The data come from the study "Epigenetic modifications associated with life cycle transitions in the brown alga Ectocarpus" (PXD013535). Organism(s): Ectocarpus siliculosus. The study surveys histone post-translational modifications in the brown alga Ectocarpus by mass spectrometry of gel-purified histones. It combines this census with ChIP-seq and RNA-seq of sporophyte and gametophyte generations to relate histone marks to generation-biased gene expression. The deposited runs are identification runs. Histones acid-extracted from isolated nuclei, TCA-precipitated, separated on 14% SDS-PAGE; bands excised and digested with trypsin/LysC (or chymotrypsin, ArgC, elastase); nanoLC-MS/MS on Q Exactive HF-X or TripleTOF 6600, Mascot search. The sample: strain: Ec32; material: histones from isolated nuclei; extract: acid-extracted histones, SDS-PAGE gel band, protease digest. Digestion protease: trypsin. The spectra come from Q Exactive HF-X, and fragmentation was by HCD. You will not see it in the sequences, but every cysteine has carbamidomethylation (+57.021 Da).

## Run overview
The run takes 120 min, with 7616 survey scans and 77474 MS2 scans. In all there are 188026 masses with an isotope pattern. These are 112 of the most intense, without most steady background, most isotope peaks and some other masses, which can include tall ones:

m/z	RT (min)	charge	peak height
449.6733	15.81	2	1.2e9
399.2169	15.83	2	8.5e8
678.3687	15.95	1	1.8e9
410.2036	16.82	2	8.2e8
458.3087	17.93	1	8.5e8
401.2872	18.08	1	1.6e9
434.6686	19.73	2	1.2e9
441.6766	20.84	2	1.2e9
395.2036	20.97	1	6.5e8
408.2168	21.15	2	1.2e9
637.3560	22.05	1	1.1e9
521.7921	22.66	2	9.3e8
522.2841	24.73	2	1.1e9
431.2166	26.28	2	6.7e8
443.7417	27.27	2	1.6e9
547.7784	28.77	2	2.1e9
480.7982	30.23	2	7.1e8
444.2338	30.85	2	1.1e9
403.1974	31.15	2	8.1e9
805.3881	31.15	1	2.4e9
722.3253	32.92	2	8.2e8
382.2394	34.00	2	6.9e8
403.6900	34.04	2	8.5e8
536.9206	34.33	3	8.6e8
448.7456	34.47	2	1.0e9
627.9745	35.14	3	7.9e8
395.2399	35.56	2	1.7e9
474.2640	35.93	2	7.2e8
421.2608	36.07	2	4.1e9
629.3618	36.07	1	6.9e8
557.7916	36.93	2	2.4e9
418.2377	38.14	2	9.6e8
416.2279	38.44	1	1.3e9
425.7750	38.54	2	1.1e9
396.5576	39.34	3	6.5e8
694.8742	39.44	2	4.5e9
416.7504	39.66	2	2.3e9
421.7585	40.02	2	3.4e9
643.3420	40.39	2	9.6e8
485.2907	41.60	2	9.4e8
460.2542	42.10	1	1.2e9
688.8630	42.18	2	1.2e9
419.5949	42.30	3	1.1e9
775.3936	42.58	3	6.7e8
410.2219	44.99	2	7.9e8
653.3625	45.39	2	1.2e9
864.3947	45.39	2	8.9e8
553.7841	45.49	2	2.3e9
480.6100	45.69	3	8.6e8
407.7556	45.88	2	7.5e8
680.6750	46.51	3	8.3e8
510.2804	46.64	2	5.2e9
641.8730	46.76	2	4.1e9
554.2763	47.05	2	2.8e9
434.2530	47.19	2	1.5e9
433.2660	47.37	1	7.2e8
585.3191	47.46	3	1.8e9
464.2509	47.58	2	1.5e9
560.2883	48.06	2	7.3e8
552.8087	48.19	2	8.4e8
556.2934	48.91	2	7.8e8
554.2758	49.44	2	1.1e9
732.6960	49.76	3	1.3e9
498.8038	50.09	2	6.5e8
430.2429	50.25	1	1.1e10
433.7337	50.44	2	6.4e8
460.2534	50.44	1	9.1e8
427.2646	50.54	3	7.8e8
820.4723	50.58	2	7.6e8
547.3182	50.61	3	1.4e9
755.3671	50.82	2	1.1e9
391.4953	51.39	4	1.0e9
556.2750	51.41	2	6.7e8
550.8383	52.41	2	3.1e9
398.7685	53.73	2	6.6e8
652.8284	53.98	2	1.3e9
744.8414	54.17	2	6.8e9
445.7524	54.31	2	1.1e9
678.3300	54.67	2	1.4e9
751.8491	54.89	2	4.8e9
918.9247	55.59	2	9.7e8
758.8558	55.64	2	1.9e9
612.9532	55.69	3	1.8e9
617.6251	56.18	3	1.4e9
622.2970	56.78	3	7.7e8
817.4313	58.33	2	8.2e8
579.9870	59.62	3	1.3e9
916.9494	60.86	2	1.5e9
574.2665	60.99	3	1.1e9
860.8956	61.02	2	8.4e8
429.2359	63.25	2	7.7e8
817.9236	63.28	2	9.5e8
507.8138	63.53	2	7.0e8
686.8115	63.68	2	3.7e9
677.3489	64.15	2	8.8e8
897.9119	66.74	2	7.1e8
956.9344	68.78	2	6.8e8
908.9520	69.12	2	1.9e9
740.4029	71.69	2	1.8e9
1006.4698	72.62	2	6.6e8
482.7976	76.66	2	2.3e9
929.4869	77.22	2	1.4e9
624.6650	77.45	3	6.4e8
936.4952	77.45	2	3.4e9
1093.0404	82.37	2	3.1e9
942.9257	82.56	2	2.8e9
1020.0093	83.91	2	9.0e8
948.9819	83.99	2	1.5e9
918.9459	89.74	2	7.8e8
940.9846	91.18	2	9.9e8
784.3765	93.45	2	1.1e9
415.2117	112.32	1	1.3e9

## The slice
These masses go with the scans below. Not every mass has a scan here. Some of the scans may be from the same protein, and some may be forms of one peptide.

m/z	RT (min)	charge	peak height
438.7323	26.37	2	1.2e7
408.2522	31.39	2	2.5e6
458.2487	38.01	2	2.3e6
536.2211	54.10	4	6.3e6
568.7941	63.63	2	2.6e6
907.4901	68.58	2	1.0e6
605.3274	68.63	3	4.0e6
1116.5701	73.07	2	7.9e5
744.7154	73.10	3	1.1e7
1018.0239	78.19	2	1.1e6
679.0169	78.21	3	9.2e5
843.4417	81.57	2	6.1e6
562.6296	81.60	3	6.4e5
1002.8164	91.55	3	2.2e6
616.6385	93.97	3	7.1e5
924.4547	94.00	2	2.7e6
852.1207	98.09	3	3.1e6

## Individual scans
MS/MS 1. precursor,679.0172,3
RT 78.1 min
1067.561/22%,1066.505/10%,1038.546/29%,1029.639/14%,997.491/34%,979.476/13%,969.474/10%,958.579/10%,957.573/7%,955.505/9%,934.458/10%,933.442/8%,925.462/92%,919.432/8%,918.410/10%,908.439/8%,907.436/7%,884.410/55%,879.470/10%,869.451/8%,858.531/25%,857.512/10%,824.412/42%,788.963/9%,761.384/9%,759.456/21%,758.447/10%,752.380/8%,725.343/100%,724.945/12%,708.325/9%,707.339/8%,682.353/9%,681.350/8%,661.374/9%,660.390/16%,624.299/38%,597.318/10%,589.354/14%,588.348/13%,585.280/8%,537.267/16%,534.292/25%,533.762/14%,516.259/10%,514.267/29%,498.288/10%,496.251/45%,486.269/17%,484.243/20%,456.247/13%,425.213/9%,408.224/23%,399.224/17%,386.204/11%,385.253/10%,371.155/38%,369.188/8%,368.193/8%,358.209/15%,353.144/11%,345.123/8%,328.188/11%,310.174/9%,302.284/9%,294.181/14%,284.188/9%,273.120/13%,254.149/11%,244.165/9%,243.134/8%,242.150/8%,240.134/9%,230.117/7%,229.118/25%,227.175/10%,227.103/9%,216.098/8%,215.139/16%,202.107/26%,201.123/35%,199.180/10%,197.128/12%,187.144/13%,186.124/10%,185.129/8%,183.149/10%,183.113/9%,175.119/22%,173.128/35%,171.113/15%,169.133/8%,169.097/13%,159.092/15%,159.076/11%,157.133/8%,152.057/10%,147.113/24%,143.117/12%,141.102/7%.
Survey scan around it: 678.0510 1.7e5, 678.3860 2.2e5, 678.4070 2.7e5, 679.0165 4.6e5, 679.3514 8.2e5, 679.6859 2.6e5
Best candidate: TGGGLGAPASDIITVTSENFK (prob. 99%)
Protein: Thioredoxin family protein (Esi_0030_0031, D8LKF4)
Matched peaks:
- 141.102: int. AP-CO
- 143.117: int. GL-CO
- 147.113: y1
- 159.076: b2
- 169.097: int. AP
- 171.113: int. GL
- 173.128: int. TV-CO
- 183.113: int. TV-H2O
- 187.144: int. IT-CO
- 197.128: int. IT-H2O
- 199.180: int. II-CO
- 201.123: int. TV
- 215.139: int. IT
- 216.098: b3
- 227.175: int. II
- 240.134: int. APA
- 242.150: int. LGA
- 273.120: b4
- 294.181: y2
- 358.209: a5
- 368.193: b5-H2O
- 371.155: int. PASD
- 386.204: b5
- 408.224: y3
- 425.213: b6-H2O
- 484.243: int. PASDI
- 486.269: a7
- 496.251: b7-H2O
- 514.267: b7
- 537.267: y4
- 624.299: y5
- 682.353: b9
- 707.339: y6-H2O
- 708.325: y6-NH3
- 725.343: y6
- 824.412: y7
- 884.410: b11
- 908.439: y8-NH3
- 925.462: y8
- 979.476: b12-H2O
- 997.491: b12
- 1038.546: y9
Probably co-isolated: EVVAVVVAGVIGSR [z=2] - y1 175.119, b2 229.118, b3 328.188, b4 399.224, y6 588.348, y8 758.447

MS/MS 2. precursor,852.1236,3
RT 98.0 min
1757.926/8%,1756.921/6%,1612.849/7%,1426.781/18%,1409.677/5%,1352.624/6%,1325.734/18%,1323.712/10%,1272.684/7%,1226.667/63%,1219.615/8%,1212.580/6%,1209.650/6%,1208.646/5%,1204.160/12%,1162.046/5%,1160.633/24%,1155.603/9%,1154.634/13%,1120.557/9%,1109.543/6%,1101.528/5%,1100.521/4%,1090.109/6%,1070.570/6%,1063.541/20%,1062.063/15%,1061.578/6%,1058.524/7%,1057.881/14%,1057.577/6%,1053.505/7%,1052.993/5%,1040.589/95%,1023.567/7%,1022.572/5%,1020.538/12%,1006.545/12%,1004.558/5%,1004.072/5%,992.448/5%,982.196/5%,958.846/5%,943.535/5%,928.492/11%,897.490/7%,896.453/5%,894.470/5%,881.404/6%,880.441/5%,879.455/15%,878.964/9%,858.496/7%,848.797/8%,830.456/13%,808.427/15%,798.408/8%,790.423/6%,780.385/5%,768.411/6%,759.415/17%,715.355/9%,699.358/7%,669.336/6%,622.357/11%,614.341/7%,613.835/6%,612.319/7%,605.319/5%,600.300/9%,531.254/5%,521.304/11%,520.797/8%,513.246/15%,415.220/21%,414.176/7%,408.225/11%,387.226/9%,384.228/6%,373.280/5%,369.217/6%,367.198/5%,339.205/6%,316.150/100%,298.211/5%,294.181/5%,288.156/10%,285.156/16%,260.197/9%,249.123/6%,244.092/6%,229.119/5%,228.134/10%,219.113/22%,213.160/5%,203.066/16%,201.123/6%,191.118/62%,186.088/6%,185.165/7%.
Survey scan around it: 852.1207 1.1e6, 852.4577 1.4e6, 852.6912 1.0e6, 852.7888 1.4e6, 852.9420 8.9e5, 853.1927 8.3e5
Best candidate: SDLVQGVVGSWTVWPLAHTINFK (prob. 99%)
Protein: Uncharacterized protein (Esi_0010_0105, D8LC10)
Matched peaks:
- 185.165: int. LV-CO
- 186.088: int. QG
- 201.123: int. TV
- 203.066: b2
- 213.160: int. LV
- 228.134: int. VQ
- 229.119: int. DL
- 285.156: int. VQG
- 288.156: a3
- 294.181: y2
- 316.150: b3
- 387.226: a4
- 408.225: y3
- 415.220: b4
- 520.797: y9 2+
- 521.304: y4
- 600.300: b6
- 613.835: y10 2+
- 614.341: y10 2+ 13C
- 622.357: y5
- 699.358: b7
- 759.415: y6
- 830.456: y7
- 878.964: y15 2+
- 928.492: y16 2+
- 943.535: y8
- 1006.545: y18 2+
- 1022.572: y9-H2O
- 1023.567: y9-NH3
- 1040.589: y9
- 1061.578: y19-H2O 2+
- 1062.063: y19-NH3 2+
- 1070.570: y19 2+
- 1208.646: y10-H2O
- 1209.650: y10-NH3
- 1212.580: b12-NH3
- 1226.667: y10
- 1325.734: y11
- 1426.781: y12
- 1612.849: y13
- 1756.921: y15
- 1757.926: y15 13C

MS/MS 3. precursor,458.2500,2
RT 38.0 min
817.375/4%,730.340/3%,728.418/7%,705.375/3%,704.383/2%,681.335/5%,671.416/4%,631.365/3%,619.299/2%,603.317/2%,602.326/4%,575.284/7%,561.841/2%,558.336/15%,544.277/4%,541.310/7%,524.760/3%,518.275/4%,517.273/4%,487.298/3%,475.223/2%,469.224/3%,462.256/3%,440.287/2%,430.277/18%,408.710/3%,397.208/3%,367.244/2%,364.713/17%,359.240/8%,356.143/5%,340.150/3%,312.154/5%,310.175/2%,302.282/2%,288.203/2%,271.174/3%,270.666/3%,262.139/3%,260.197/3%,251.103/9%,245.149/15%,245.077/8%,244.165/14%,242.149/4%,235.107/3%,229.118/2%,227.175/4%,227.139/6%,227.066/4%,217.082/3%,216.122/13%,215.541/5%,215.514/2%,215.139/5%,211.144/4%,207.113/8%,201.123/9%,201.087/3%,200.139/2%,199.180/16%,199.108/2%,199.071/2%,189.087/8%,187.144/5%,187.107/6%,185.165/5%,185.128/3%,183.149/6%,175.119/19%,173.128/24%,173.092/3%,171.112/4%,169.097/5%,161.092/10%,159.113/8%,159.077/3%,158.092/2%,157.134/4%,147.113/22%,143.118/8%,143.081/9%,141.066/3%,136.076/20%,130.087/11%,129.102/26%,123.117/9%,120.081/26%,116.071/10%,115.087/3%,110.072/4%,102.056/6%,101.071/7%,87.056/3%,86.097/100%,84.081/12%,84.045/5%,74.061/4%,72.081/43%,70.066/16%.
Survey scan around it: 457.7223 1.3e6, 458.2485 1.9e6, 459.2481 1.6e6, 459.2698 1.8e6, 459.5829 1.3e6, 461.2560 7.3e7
Best candidate: EDIQAAIR (prob. 95%)
Protein: Transcription factor CBF/NF-Y/archaeal histone domain-containing protein (Esi_0349_0024, D7FYP7)
Matched peaks:
- 84.045: imm(E-H2O)
- 86.097: imm(L/I)
- 101.071: imm(Q)
- 102.056: a1
- 158.092: y1-NH3
- 175.119: y1
- 217.082: a2
- 227.066: b2-H2O
- 245.077: b2
- 271.174: y2-NH3
- 288.203: y2
- 340.150: b3-H2O
- 359.240: y3
- 430.277: y4
- 541.310: y5-NH3
- 558.336: y5
- 671.416: y6

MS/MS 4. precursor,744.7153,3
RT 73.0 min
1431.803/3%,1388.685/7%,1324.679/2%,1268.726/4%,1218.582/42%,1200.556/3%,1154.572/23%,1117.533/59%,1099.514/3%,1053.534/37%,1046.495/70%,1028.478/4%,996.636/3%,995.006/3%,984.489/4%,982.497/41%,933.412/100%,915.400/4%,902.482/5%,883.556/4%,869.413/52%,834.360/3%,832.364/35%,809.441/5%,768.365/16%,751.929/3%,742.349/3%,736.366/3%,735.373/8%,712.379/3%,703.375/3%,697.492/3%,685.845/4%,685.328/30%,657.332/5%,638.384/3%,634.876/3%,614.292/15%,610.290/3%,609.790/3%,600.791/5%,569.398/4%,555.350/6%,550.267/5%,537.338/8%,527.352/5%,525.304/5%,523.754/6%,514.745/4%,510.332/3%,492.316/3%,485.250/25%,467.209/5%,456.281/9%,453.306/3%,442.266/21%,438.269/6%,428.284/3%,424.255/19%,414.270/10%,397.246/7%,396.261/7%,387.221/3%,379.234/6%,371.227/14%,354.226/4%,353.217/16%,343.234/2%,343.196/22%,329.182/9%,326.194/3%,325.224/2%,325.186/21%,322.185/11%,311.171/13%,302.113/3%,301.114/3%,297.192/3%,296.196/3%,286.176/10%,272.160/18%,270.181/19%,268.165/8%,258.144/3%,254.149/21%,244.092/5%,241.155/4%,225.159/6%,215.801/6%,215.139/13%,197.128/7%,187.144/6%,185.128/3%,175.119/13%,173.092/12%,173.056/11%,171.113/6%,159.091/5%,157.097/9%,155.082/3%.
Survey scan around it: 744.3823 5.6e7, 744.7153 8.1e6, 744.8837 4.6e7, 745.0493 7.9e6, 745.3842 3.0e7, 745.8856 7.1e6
Best candidate: DGAGGAWDAYNSALADKPILVK (prob. 90%)
Protein: Uncharacterized protein (Esi_0010_0105, D8LC10)
Matched peaks:
- 159.091: imm(W)
- 173.056: b2
- 244.092: b3
- 301.114: b4
- 569.398: y5
- 634.876: y12 2+
- 697.492: y6
- 751.929: y14 2+
- 809.441: y15 2+
- 832.364: b17 2+
- 883.556: y8
- 902.482: y16 2+
- 995.006: y19 2+
- 996.636: y9
- 1431.803: y13

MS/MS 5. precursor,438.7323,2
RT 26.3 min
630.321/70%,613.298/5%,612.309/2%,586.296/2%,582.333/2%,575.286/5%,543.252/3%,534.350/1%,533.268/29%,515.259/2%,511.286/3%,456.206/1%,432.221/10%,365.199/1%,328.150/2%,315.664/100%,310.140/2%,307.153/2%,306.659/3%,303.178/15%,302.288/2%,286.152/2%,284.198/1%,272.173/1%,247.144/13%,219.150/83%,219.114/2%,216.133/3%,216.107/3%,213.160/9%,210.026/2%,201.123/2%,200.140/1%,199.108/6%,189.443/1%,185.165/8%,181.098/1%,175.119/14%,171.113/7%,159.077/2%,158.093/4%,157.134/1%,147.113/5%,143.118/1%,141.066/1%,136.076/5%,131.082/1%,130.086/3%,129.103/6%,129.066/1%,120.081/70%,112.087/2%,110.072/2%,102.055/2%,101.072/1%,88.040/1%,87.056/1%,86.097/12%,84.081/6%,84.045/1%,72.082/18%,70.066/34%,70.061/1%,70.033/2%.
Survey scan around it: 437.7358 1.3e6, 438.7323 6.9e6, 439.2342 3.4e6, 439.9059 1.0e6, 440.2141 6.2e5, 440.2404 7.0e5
Best candidate: FVPTEQR (prob. 99%)
Protein: Uncharacterized protein (Esi_0010_0105, D8LC10)
Matched peaks:
- 70.066: imm(P)
- 72.082: imm(V)
- 84.045: imm(E-H2O)
- 101.072: imm(Q)
- 102.055: imm(E)
- 112.087: imm(R-NH3)
- 120.081: imm(F)
- 158.093: y1-NH3
- 171.113: int. PT-CO
- 175.119: y1
- 181.098: int. PT-H2O
- 199.108: int. PT
- 219.150: a2
- 247.144: b2
- 286.152: y2-NH3
- 303.178: y2
- 306.659: y5-H2O 2+
- 307.153: y5-NH3 2+
- 310.140: int. PTE-H2O
- 315.664: y5 2+
- 328.150: int. PTE
- 365.199: y6 2+
- 432.221: y3
- 456.206: int. PTEQ
- 515.259: y4-H2O
- 533.268: y4
- 612.309: y5-H2O
- 613.298: y5-NH3
- 630.321: y5

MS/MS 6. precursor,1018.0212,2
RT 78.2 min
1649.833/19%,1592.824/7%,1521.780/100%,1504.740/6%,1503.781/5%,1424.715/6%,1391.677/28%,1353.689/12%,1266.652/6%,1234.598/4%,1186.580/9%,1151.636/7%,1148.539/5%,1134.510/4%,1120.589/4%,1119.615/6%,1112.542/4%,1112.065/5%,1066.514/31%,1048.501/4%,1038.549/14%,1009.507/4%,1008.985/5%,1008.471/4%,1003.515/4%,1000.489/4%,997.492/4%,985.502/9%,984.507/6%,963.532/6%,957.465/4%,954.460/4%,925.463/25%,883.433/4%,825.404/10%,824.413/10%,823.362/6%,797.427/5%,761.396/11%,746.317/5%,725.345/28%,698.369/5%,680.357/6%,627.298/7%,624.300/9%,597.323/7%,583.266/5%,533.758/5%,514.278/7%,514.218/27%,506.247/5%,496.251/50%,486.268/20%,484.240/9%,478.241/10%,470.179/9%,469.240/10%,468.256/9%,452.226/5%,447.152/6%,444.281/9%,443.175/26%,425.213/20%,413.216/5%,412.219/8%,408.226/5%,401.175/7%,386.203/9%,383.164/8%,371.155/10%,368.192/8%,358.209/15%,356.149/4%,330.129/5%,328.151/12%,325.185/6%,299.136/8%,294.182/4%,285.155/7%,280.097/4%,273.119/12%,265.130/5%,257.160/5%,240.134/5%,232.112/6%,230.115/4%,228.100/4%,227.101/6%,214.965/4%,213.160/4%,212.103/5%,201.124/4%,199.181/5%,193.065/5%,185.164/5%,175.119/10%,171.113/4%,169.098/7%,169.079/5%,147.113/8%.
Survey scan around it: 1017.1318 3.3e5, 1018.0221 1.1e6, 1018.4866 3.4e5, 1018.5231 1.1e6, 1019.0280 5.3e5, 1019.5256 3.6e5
Same neutral mass as scan 1, at another charge and at about the same time. Shared peaks include scan 1's y1, y2, y3, y5, y6, y7, y8 and y9.
Best candidate: TGGGLGAPASDIITVTSENFK (prob. 99%)
Protein: Thioredoxin family protein (Esi_0030_0031, D8LKF4)
Matched peaks:
- 147.113: y1
- 169.098: int. AP
- 171.113: int. GL
- 201.124: int. TV
- 240.134: int. APA
- 273.119: b4
- 285.155: int. GGGL
- 294.182: y2
- 358.209: a5
- 368.192: b5-H2O
- 371.155: int. PASD
- 386.203: b5
- 408.226: y3
- 425.213: b6-H2O
- 484.240: int. PASDI
- 496.251: b7-H2O
- 597.323: int. PASDII
- 624.300: y5
- 725.345: y6
- 761.396: y14 2+
- 824.413: y7
- 925.463: y8
- 997.492: b12
- 1009.507: precursor-NH3 2+
- 1038.549: y9
- 1151.636: y10
- 1266.652: y11
- 1353.689: y12
- 1424.715: y13
- 1503.781: y14-H2O
- 1504.740: y14-NH3
- 1521.780: y14
- 1592.824: y15
- 1649.833: y16

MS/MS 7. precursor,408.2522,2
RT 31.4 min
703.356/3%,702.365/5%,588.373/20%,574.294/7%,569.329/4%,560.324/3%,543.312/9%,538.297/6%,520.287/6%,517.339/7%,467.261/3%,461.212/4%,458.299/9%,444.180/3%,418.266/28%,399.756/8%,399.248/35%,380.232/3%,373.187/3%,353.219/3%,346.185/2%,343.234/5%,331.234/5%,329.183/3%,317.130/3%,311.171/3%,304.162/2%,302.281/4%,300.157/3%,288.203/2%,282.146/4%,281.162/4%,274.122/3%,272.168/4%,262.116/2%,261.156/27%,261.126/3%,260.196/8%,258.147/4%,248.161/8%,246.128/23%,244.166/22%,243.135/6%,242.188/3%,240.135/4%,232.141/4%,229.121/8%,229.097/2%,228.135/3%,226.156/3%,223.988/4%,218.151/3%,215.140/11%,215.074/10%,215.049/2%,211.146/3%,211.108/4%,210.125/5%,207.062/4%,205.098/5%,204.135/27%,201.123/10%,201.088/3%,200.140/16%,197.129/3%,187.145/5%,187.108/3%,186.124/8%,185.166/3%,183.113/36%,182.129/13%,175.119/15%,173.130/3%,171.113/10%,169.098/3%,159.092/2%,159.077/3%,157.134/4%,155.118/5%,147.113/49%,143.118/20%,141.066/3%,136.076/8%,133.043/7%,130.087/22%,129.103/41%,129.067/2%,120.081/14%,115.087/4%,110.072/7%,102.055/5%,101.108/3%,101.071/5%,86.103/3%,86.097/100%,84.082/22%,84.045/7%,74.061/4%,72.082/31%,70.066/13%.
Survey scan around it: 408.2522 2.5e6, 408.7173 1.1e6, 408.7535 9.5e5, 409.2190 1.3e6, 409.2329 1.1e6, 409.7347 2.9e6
Best candidate: QVAVSALK (prob. 99%)
Protein: Thioredoxin family protein (Esi_0030_0031, D8LKF4)
Matched peaks:
- 72.082: imm(V)
- 84.045: imm(Q-NH3)
- 84.082: imm(K-NH3)
- 86.097: imm(L/I)
- 101.071: a1
- 101.108: imm(K)
- 129.103: y1-H2O
- 130.087: y1-NH3
- 147.113: y1
- 200.140: a2
- 201.123: y4-NH3 2+
- 210.125: b2-H2O
- 211.108: b2-NH3
- 228.135: b2
- 240.135: int. AVS-H2O
- 242.188: y2-H2O
- 258.147: int. AVS
- 260.196: y2
- 281.162: b3-H2O
- 282.146: b3-NH3
- 329.183: int. AVSA
- 331.234: y3
- 380.232: b4-H2O
- 399.248: precursor-H2O 2+
- 418.266: y4
- 467.261: b5-H2O
- 517.339: y5
- 538.297: b6-H2O
- 588.373: y6

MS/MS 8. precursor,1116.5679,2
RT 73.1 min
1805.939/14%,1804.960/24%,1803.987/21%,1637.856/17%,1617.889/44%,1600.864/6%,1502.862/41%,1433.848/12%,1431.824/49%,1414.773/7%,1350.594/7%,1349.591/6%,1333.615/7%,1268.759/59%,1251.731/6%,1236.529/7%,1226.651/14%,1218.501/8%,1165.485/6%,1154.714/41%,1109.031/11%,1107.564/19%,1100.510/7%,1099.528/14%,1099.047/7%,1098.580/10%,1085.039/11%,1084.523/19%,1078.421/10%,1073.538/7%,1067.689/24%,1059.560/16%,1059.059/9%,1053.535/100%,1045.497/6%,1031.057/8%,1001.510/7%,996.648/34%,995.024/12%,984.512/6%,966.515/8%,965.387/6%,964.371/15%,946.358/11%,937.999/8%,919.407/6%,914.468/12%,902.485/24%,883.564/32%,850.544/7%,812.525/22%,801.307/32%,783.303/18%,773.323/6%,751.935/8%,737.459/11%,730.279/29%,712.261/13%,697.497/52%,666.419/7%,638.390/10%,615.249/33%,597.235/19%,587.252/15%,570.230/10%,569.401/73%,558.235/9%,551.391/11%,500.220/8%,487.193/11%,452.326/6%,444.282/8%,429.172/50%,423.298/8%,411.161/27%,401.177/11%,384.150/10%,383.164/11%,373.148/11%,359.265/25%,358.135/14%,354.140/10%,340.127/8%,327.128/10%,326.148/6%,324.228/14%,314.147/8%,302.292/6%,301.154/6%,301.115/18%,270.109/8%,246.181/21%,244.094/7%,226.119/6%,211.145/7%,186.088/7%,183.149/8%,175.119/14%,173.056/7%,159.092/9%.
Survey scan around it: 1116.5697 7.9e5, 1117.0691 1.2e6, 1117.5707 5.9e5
Same neutral mass as scan 4, in a different charge state and at about the same time. Shared peaks include that scan's y5, y6, y8, y9, y13, y14 2+, y16 2+ and y19 2+.
Best candidate: DGAGGAWDAYNSALADKPILVK (prob. 99%)
Protein: Uncharacterized protein (Esi_0010_0105, D8LC10)
Matched peaks:
- 159.092: imm(W)
- 173.056: b2
- 183.149: int. PI-CO
- 186.088: int. GAG
- 211.145: int. PI
- 244.094: b3
- 246.181: y2
- 301.115: b4
- 324.228: int. PIL
- 340.127: b5-H2O
- 358.135: b5
- 359.265: y3
- 373.148: int. AWD
- 401.177: a6
- 411.161: b6-H2O
- 423.298: int. PILV
- 429.172: b6
- 452.326: int. KPIL
- 569.401: y5
- 597.235: b7-H2O
- 615.249: b7
- 697.497: y6
- 712.261: b8-H2O
- 730.279: b8
- 751.935: y14 2+
- 773.323: a9
- 783.303: b9-H2O
- 801.307: b9
- 812.525: y7
- 883.564: y8
- 902.485: y16 2+
- 937.999: y17 2+
- 946.358: b10-H2O
- 964.371: b10
- 966.515: y18 2+
- 995.024: y19 2+
- 996.648: y9
- 1059.059: y21 2+
- 1059.560: y21 2+ 13C
- 1067.689: y10
- 1078.421: b11
- 1107.564: precursor-H2O 2+
- 1154.714: y11
- 1218.501: b13-H2O
- 1251.731: y12-NH3
- 1268.759: y12
- 1349.591: b14
- 1350.594: b14 13C
- 1414.773: y13-NH3
- 1431.824: y13
- 1502.862: y14
- 1600.864: y15-NH3
- 1617.889: y15
- 1803.987: y16

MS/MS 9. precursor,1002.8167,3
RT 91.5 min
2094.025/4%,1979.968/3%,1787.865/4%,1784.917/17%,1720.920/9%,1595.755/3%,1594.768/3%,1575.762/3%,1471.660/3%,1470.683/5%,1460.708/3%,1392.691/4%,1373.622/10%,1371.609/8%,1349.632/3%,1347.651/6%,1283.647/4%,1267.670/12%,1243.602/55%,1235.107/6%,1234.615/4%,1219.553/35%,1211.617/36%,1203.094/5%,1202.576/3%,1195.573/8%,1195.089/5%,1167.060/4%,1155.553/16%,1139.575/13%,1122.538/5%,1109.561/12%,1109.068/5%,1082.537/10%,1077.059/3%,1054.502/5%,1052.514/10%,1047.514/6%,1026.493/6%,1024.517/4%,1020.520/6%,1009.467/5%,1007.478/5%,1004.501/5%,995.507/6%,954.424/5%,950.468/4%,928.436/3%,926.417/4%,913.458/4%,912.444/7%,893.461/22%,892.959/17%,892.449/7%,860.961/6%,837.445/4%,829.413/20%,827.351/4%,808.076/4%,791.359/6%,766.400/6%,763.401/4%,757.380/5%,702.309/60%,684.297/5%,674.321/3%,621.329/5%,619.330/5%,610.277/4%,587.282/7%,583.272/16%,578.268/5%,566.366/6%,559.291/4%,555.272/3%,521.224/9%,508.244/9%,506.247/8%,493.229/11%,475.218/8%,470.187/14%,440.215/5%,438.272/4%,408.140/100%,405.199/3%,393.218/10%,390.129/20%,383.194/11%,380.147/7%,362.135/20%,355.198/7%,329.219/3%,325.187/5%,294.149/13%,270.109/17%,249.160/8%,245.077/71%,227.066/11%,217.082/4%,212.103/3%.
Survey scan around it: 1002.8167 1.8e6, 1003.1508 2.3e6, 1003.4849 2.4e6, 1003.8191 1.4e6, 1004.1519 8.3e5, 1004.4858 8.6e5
Best candidate: EDYIPGDLGFDPLNLKPDDEAALDVM[Oxidation]K (prob. 99%)
Protein: Light harvesting complex protein (LHCP18, D7G7S2)
Matched peaks:
- 217.082: a2
- 227.066: b2-H2O
- 245.077: b2
- 270.109: int. PGD
- 294.149: y2
- 325.187: int. PLN
- 329.219: y3-CH4SO
- 380.147: a3
- 383.194: int. IPGD
- 390.129: b3-H2O
- 393.218: y3
- 408.140: b3
- 438.272: int. PLNL
- 440.215: int. DPLN
- 493.229: a4
- 508.244: y4
- 521.224: b4
- 566.366: int. PLNLK
- 587.282: int. PGDLGF
- 610.277: y11 2+
- 621.329: y5
- 674.321: y12 2+
- 763.401: y7
- 860.961: y16-CH4SO 2+
- 892.449: y8
- 892.959: y16 2+
- 893.461: y16 2+ 13C
- 950.468: y17 2+
- 1007.478: y9
- 1020.520: y19-CH4SO 2+
- 1052.514: y19 2+
- 1077.059: y20-CH4SO 2+
- 1109.068: y20 2+
- 1109.561: y20 2+ 13C
- 1122.538: b20 2+
- 1155.553: y11-CH4SO
- 1195.089: y22 2+
- 1211.617: y23-CH4SO 2+
- 1219.553: y11
- 1234.615: y23-H2O 2+
- 1235.107: y23-NH3 2+
- 1243.602: y23 2+
- 1283.647: y12-CH4SO
- 1347.651: y12
- 1460.708: y13
- 1720.920: y16-CH4SO
- 1784.917: y16
- 1787.865: b16
Probably co-isolated: NPEEIPFTSTGAEYVCESTGAFLTEEK [z=3] - b2 212.103, y3 405.199, b4 470.187, y4 506.247, b5 583.272, y5 619.330, y6 766.400, b8 928.436, y9 995.507, y10 1082.537, y12 1371.609, b13 1373.622, y13 1470.683

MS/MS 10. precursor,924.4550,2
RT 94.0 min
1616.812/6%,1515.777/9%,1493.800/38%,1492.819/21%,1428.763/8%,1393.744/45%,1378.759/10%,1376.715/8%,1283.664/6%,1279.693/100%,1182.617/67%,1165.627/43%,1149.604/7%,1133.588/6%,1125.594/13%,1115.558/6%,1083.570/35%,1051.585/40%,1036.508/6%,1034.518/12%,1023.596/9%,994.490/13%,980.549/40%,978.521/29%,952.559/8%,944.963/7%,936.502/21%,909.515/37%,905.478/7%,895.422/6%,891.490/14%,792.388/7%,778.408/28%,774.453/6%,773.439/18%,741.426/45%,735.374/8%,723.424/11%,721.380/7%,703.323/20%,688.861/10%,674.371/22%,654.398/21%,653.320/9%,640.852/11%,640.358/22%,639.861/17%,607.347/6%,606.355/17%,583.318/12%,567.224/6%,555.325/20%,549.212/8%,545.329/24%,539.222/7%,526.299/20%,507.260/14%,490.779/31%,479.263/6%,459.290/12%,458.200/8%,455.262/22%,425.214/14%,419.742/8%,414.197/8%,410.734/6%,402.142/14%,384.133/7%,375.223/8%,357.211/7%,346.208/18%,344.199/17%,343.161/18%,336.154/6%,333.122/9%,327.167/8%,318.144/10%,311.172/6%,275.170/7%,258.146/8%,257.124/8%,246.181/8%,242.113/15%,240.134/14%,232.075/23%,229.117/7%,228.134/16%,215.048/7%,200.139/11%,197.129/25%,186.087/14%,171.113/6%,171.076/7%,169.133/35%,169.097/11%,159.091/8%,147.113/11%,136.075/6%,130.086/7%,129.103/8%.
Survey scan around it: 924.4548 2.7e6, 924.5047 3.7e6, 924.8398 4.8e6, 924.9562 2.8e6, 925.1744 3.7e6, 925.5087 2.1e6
Best candidate: ACTSFVGFSIGDFLAQK (prob. 99%)
Protein: Uncharacterized protein (Esi_0010_0105, D8LC10)
Matched peaks:
- 129.103: y1-H2O
- 130.086: y1-NH3
- 147.113: y1
- 232.075: b2
- 258.146: y2-NH3
- 275.170: y2
- 318.144: int. TSF-H2O
- 333.122: b3
- 336.154: int. TSF
- 346.208: y3
- 402.142: b4-H2O
- 459.290: y4
- 549.212: b5-H2O
- 567.224: b5
- 606.355: y5
- 721.380: y6
- 778.408: y7
- 891.490: y8
- 978.521: y9
- 1125.594: y10
- 1182.617: y11
- 1428.763: y13
- 1515.777: y14
- 1616.812: y15
Probably co-isolated: RLGLDVSPAAANIDVPVFYVEGLEVK [z=3] - y2 246.181, y3 375.223, y5 545.329, b5 555.325, y6 674.371, b7 741.426, y7 773.439, b9 909.515, y8 936.502, b10 980.549, b11 1051.585, y9 1083.570, b12 1165.627, y11 1279.693, y12 1378.759, b14 1393.744

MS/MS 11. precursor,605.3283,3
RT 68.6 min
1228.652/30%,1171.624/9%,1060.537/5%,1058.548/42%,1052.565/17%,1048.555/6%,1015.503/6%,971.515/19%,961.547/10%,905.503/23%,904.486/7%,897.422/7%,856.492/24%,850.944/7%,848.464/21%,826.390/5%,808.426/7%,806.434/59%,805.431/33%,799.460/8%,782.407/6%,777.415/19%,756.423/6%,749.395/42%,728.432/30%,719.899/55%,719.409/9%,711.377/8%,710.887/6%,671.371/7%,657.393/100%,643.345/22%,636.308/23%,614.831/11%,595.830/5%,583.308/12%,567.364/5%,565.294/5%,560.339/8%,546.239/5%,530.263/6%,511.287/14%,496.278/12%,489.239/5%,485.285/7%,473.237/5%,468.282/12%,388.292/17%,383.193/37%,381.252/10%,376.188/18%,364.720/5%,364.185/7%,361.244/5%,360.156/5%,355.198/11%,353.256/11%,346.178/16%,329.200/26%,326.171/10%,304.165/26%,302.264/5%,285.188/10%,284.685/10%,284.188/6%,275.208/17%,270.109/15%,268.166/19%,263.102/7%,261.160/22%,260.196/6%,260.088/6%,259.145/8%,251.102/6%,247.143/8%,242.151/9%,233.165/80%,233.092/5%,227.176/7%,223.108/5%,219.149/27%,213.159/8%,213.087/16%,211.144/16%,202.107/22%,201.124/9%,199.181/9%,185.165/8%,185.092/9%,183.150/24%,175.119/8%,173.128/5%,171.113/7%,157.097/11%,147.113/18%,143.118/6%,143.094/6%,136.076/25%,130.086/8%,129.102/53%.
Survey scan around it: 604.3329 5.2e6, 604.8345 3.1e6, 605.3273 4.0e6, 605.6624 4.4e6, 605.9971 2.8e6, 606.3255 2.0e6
Best candidate: IFDPLGLSDGAAPGDIKK (prob. 99%)
Protein: Light harvesting complex protein (LHCP18, D7G7S2)
Matched peaks:
- 129.102: y1-H2O
- 130.086: y1-NH3
- 143.118: int. LG-CO
- 147.113: y1
- 171.113: int. LG
- 173.128: int. LS-CO
- 183.150: int. PL-CO
- 185.092: int. DP-CO
- 201.124: int. LS
- 211.144: int. PL
- 213.087: int. DP
- 233.165: a2
- 260.088: int. SDG
- 261.160: b2
- 263.102: int. FD
- 268.166: int. PLG
- 270.109: int. PGD
- 275.208: y2
- 326.171: int. DPL
- 329.200: y6 2+
- 360.156: int. FDP
- 364.720: y7 2+
- 376.188: b3
- 381.252: int. PLGL
- 383.193: int. DPLG
- 388.292: y3
- 468.282: int. PLGLS
- 473.237: b4
- 511.287: int. PGDIK
- 560.339: y5
- 583.308: int. PLGLSD
- 614.831: y13 2+
- 643.345: b6
- 657.393: y6
- 671.371: y14 2+
- 710.887: y15-H2O 2+
- 711.377: y15-NH3 2+
- 719.899: y15 2+
- 728.432: y7
- 756.423: b7
- 777.415: y16 2+
- 799.460: y8
- 850.944: y17 2+
- 856.492: y9
- 971.515: y10
- 1015.503: b10
- 1058.548: y11
- 1171.624: y12
- 1228.652: y13
Probably co-isolated: YSLVLFQEGR [z=2] - y1 175.119, b2 251.102, b3 364.185, y4 489.239, y5 636.308, y6 749.395, y7 848.464, y8 961.547

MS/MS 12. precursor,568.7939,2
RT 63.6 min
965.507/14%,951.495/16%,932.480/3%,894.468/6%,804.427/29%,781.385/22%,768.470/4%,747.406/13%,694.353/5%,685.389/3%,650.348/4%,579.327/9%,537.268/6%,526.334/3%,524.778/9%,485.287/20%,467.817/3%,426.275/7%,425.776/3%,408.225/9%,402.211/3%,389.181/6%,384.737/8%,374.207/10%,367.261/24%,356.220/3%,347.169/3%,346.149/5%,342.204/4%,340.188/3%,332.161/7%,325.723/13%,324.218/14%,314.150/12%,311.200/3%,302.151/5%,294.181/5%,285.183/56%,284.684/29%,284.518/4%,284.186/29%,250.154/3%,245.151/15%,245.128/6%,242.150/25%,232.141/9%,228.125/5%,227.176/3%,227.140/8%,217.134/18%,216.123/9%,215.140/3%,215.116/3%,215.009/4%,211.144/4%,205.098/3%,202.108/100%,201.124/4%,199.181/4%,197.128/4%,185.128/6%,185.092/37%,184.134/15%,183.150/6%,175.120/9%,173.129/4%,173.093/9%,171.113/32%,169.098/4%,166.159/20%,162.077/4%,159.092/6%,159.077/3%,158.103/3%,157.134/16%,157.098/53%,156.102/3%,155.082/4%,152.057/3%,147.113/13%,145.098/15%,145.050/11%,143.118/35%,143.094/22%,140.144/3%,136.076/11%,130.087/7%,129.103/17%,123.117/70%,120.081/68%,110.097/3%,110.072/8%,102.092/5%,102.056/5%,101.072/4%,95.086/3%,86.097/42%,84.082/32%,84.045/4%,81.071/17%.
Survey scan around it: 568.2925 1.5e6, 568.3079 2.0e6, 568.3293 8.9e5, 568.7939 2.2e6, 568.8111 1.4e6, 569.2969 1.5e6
Best candidate: SPFGPLENFK selected as M+1 (prob. 99%)
Protein: Thioredoxin family protein (Esi_0030_0031, D8LKF4)
Matched peaks:
- 84.045: imm(E-H2O)
- 84.082: imm(K-NH3)
- 86.097: imm(L/I)
- 102.056: imm(E)
- 120.081: imm(F)
- 129.103: y1-H2O
- 130.087: y1-NH3
- 147.113: y1
- 157.098: a2
- 158.103: a2 13C
- 185.092: b2
- 294.181: y2
- 302.151: int. PFG
- 314.150: b3-H2O
- 332.161: b3
- 340.188: int. PLE
- 374.207: y6 2+
- 389.181: b4
- 408.225: y3
- 524.778: y9 2+
- 537.268: y4
- 650.348: y5
- 747.406: y6
- 804.427: y7
- 951.495: y8

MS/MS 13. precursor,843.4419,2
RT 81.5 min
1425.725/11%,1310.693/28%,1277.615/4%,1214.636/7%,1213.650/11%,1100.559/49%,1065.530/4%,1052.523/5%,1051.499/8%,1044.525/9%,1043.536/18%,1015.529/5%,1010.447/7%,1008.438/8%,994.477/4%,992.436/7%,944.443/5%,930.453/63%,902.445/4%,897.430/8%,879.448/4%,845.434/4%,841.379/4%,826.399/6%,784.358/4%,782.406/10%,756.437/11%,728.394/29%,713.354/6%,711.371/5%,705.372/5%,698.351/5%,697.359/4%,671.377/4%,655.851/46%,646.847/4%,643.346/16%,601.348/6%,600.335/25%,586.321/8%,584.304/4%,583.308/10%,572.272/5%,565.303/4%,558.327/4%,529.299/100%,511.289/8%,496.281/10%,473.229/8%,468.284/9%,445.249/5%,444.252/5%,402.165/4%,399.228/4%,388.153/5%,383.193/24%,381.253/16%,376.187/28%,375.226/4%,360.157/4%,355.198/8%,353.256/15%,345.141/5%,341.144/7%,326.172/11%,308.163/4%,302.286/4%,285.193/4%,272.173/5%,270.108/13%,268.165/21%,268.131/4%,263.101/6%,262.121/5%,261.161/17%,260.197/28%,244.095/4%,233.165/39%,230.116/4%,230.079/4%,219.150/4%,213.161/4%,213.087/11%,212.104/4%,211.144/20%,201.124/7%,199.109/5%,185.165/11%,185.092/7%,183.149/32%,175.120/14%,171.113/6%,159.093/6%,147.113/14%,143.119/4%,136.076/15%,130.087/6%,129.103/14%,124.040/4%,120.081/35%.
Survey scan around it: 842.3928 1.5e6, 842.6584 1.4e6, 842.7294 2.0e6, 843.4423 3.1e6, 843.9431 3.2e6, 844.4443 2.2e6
Compared with scan 11, the neutral mass is about 128.09 Da lighter. The peaks in common include that scan's b2, b3, b6, b7 and y1. Moved by the same mass: that scan's y3 to 260.197 (y2 here), y6 to 529.299 (y5 here), y7 to 600.335 (y6 here), y8 to 671.377 (y7 here), y9 to 728.394 (y8 here).
Best candidate: IFDPLGLSDGAAPGDIK (prob. 99%)
Protein: Light harvesting complex protein (LHCP18, D7G7S2)
Matched peaks:
- 120.081: imm(F)
- 129.103: y1-H2O
- 130.087: y1-NH3
- 143.119: int. LG-CO
- 147.113: y1
- 171.113: int. LG
- 183.149: int. PL-CO
- 185.092: int. DP-CO
- 201.124: int. LS
- 211.144: int. PL
- 213.087: int. DP
- 233.165: a2
- 244.095: int. DGA
- 260.197: y2
- 261.161: b2
- 263.101: int. FD
- 268.165: int. PLG
- 270.108: int. PGD
- 326.172: int. DPL
- 341.144: int. APGD
- 360.157: int. FDP
- 375.226: y3
- 376.187: b3
- 381.253: int. PLGL
- 383.193: int. DPLG
- 468.284: int. PLGLS
- 511.289: y5-H2O
- 529.299: y5
- 558.327: a5
- 583.308: y6-NH3
- 586.321: b5
- 600.335: y6
- 643.346: b6
- 646.847: y14-H2O 2+
- 655.851: y14 2+
- 671.377: y7
- 711.371: y8-NH3
- 728.394: y8
- 756.437: b7
- 826.399: y9-NH3
- 930.453: y10
- 1043.536: y11
- 1100.559: y12
- 1213.650: y13
- 1310.693: y14
- 1425.725: y15

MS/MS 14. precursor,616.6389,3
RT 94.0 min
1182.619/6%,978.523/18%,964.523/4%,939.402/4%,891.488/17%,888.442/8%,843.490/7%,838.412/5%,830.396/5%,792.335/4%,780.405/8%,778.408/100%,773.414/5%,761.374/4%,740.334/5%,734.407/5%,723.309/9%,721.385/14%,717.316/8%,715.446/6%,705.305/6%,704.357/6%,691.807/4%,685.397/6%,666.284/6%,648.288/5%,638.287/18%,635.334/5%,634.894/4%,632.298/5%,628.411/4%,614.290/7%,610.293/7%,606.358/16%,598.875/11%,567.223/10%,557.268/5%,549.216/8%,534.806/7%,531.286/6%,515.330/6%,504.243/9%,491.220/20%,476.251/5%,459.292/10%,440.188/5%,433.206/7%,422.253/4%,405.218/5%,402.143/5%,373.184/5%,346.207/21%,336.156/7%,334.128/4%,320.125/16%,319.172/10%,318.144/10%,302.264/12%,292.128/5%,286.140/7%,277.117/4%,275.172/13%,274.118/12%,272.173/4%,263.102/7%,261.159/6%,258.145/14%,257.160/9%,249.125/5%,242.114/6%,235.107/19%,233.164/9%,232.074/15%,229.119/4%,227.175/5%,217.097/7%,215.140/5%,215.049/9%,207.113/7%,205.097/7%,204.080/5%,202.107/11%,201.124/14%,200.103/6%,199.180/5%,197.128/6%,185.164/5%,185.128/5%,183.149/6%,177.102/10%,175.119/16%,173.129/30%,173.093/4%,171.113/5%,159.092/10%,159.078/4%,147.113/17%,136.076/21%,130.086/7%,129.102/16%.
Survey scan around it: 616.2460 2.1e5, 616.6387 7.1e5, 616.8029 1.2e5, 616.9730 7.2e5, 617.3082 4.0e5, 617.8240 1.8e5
Same neutral mass as scan 10, at another charge and at about the same time. Shared peaks include scan 10's y3, y4, y5, y6, y7, y8, y9 and y11.
Best candidate: ACTSFVGFSIGDFLAQK (prob. 99%)
Protein: Uncharacterized protein (Esi_0010_0105, D8LC10)
Matched peaks:
- 129.102: y1-H2O
- 130.086: y1-NH3
- 147.113: y1
- 204.080: a2
- 232.074: b2
- 257.160: y2-H2O
- 258.145: y2-NH3
- 274.118: int. GFS-H2O
- 275.172: y2
- 286.140: int. IGD
- 292.128: int. GFS
- 318.144: int. TSF-H2O
- 320.125: int. GDF
- 336.156: int. TSF
- 346.207: y3
- 402.143: b4-H2O
- 433.206: int. IGDF
- 459.292: y4
- 549.216: b5-H2O
- 567.223: b5
- 606.358: y5
- 648.288: b6-H2O
- 666.284: b6
- 704.357: y6-NH3
- 705.305: b7-H2O
- 721.385: y6
- 723.309: b7
- 761.374: y7-NH3
- 778.408: y7
- 891.488: y8
- 939.402: b9-H2O
- 978.523: y9
- 1182.619: y11

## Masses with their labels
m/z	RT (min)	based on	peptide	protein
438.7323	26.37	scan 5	FVPTEQR	Uncharacterized protein (D8LC10)
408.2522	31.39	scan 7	QVAVSALK	Thioredoxin family protein (D8LKF4)
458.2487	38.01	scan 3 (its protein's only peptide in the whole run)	EDIQAAIR	Transcription factor CBF/NF-Y/archaeal histone domain-containing protein (D7FYP7) (rests on one peptide)
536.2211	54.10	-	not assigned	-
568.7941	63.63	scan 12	SPFGPLENFK selected as M+1	Thioredoxin family protein (D8LKF4)
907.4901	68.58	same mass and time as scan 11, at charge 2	IFDPLGLSDGAAPGDIKK	LHCP18
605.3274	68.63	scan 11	IFDPLGLSDGAAPGDIKK	LHCP18
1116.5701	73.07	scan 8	DGAGGAWDAYNSALADKPILVK	Uncharacterized protein (D8LC10)
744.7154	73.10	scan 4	DGAGGAWDAYNSALADKPILVK	Uncharacterized protein (D8LC10)
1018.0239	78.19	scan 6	TGGGLGAPASDIITVTSENFK	Thioredoxin family protein (D8LKF4)
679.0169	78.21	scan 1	TGGGLGAPASDIITVTSENFK	Thioredoxin family protein (D8LKF4)
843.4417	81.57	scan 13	IFDPLGLSDGAAPGDIK	LHCP18
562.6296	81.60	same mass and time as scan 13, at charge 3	IFDPLGLSDGAAPGDIK	LHCP18
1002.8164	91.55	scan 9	EDYIPGDLGFDPLNLKPDDEAALDVM[Oxidation]K	LHCP18
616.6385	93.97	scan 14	ACTSFVGFSIGDFLAQK	Uncharacterized protein (D8LC10)
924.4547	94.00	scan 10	ACTSFVGFSIGDFLAQK	Uncharacterized protein (D8LC10)
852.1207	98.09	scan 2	SDLVQGVVGSWTVWPLAHTINFK	Uncharacterized protein (D8LC10)

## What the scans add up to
- Scans 1, 6, 7 and 12: 3 peptides of Thioredoxin family protein (Esi_0030_0031, D8LKF4). These scans cover residues 66-86 and 180-197 of its 252 residues.
- Scans 2, 4, 5, 8, 10 and 14: 4 peptides of Uncharacterized protein (Esi_0010_0105, D8LC10). These scans cover residues 121-159 and 245-274 of its 295 residues.
- Scans 9, 11 and 13: 3 peptides of Light harvesting complex protein (LHCP18, D7G7S2). These scans cover residues 61-78 and 164-190 of its 220 residues.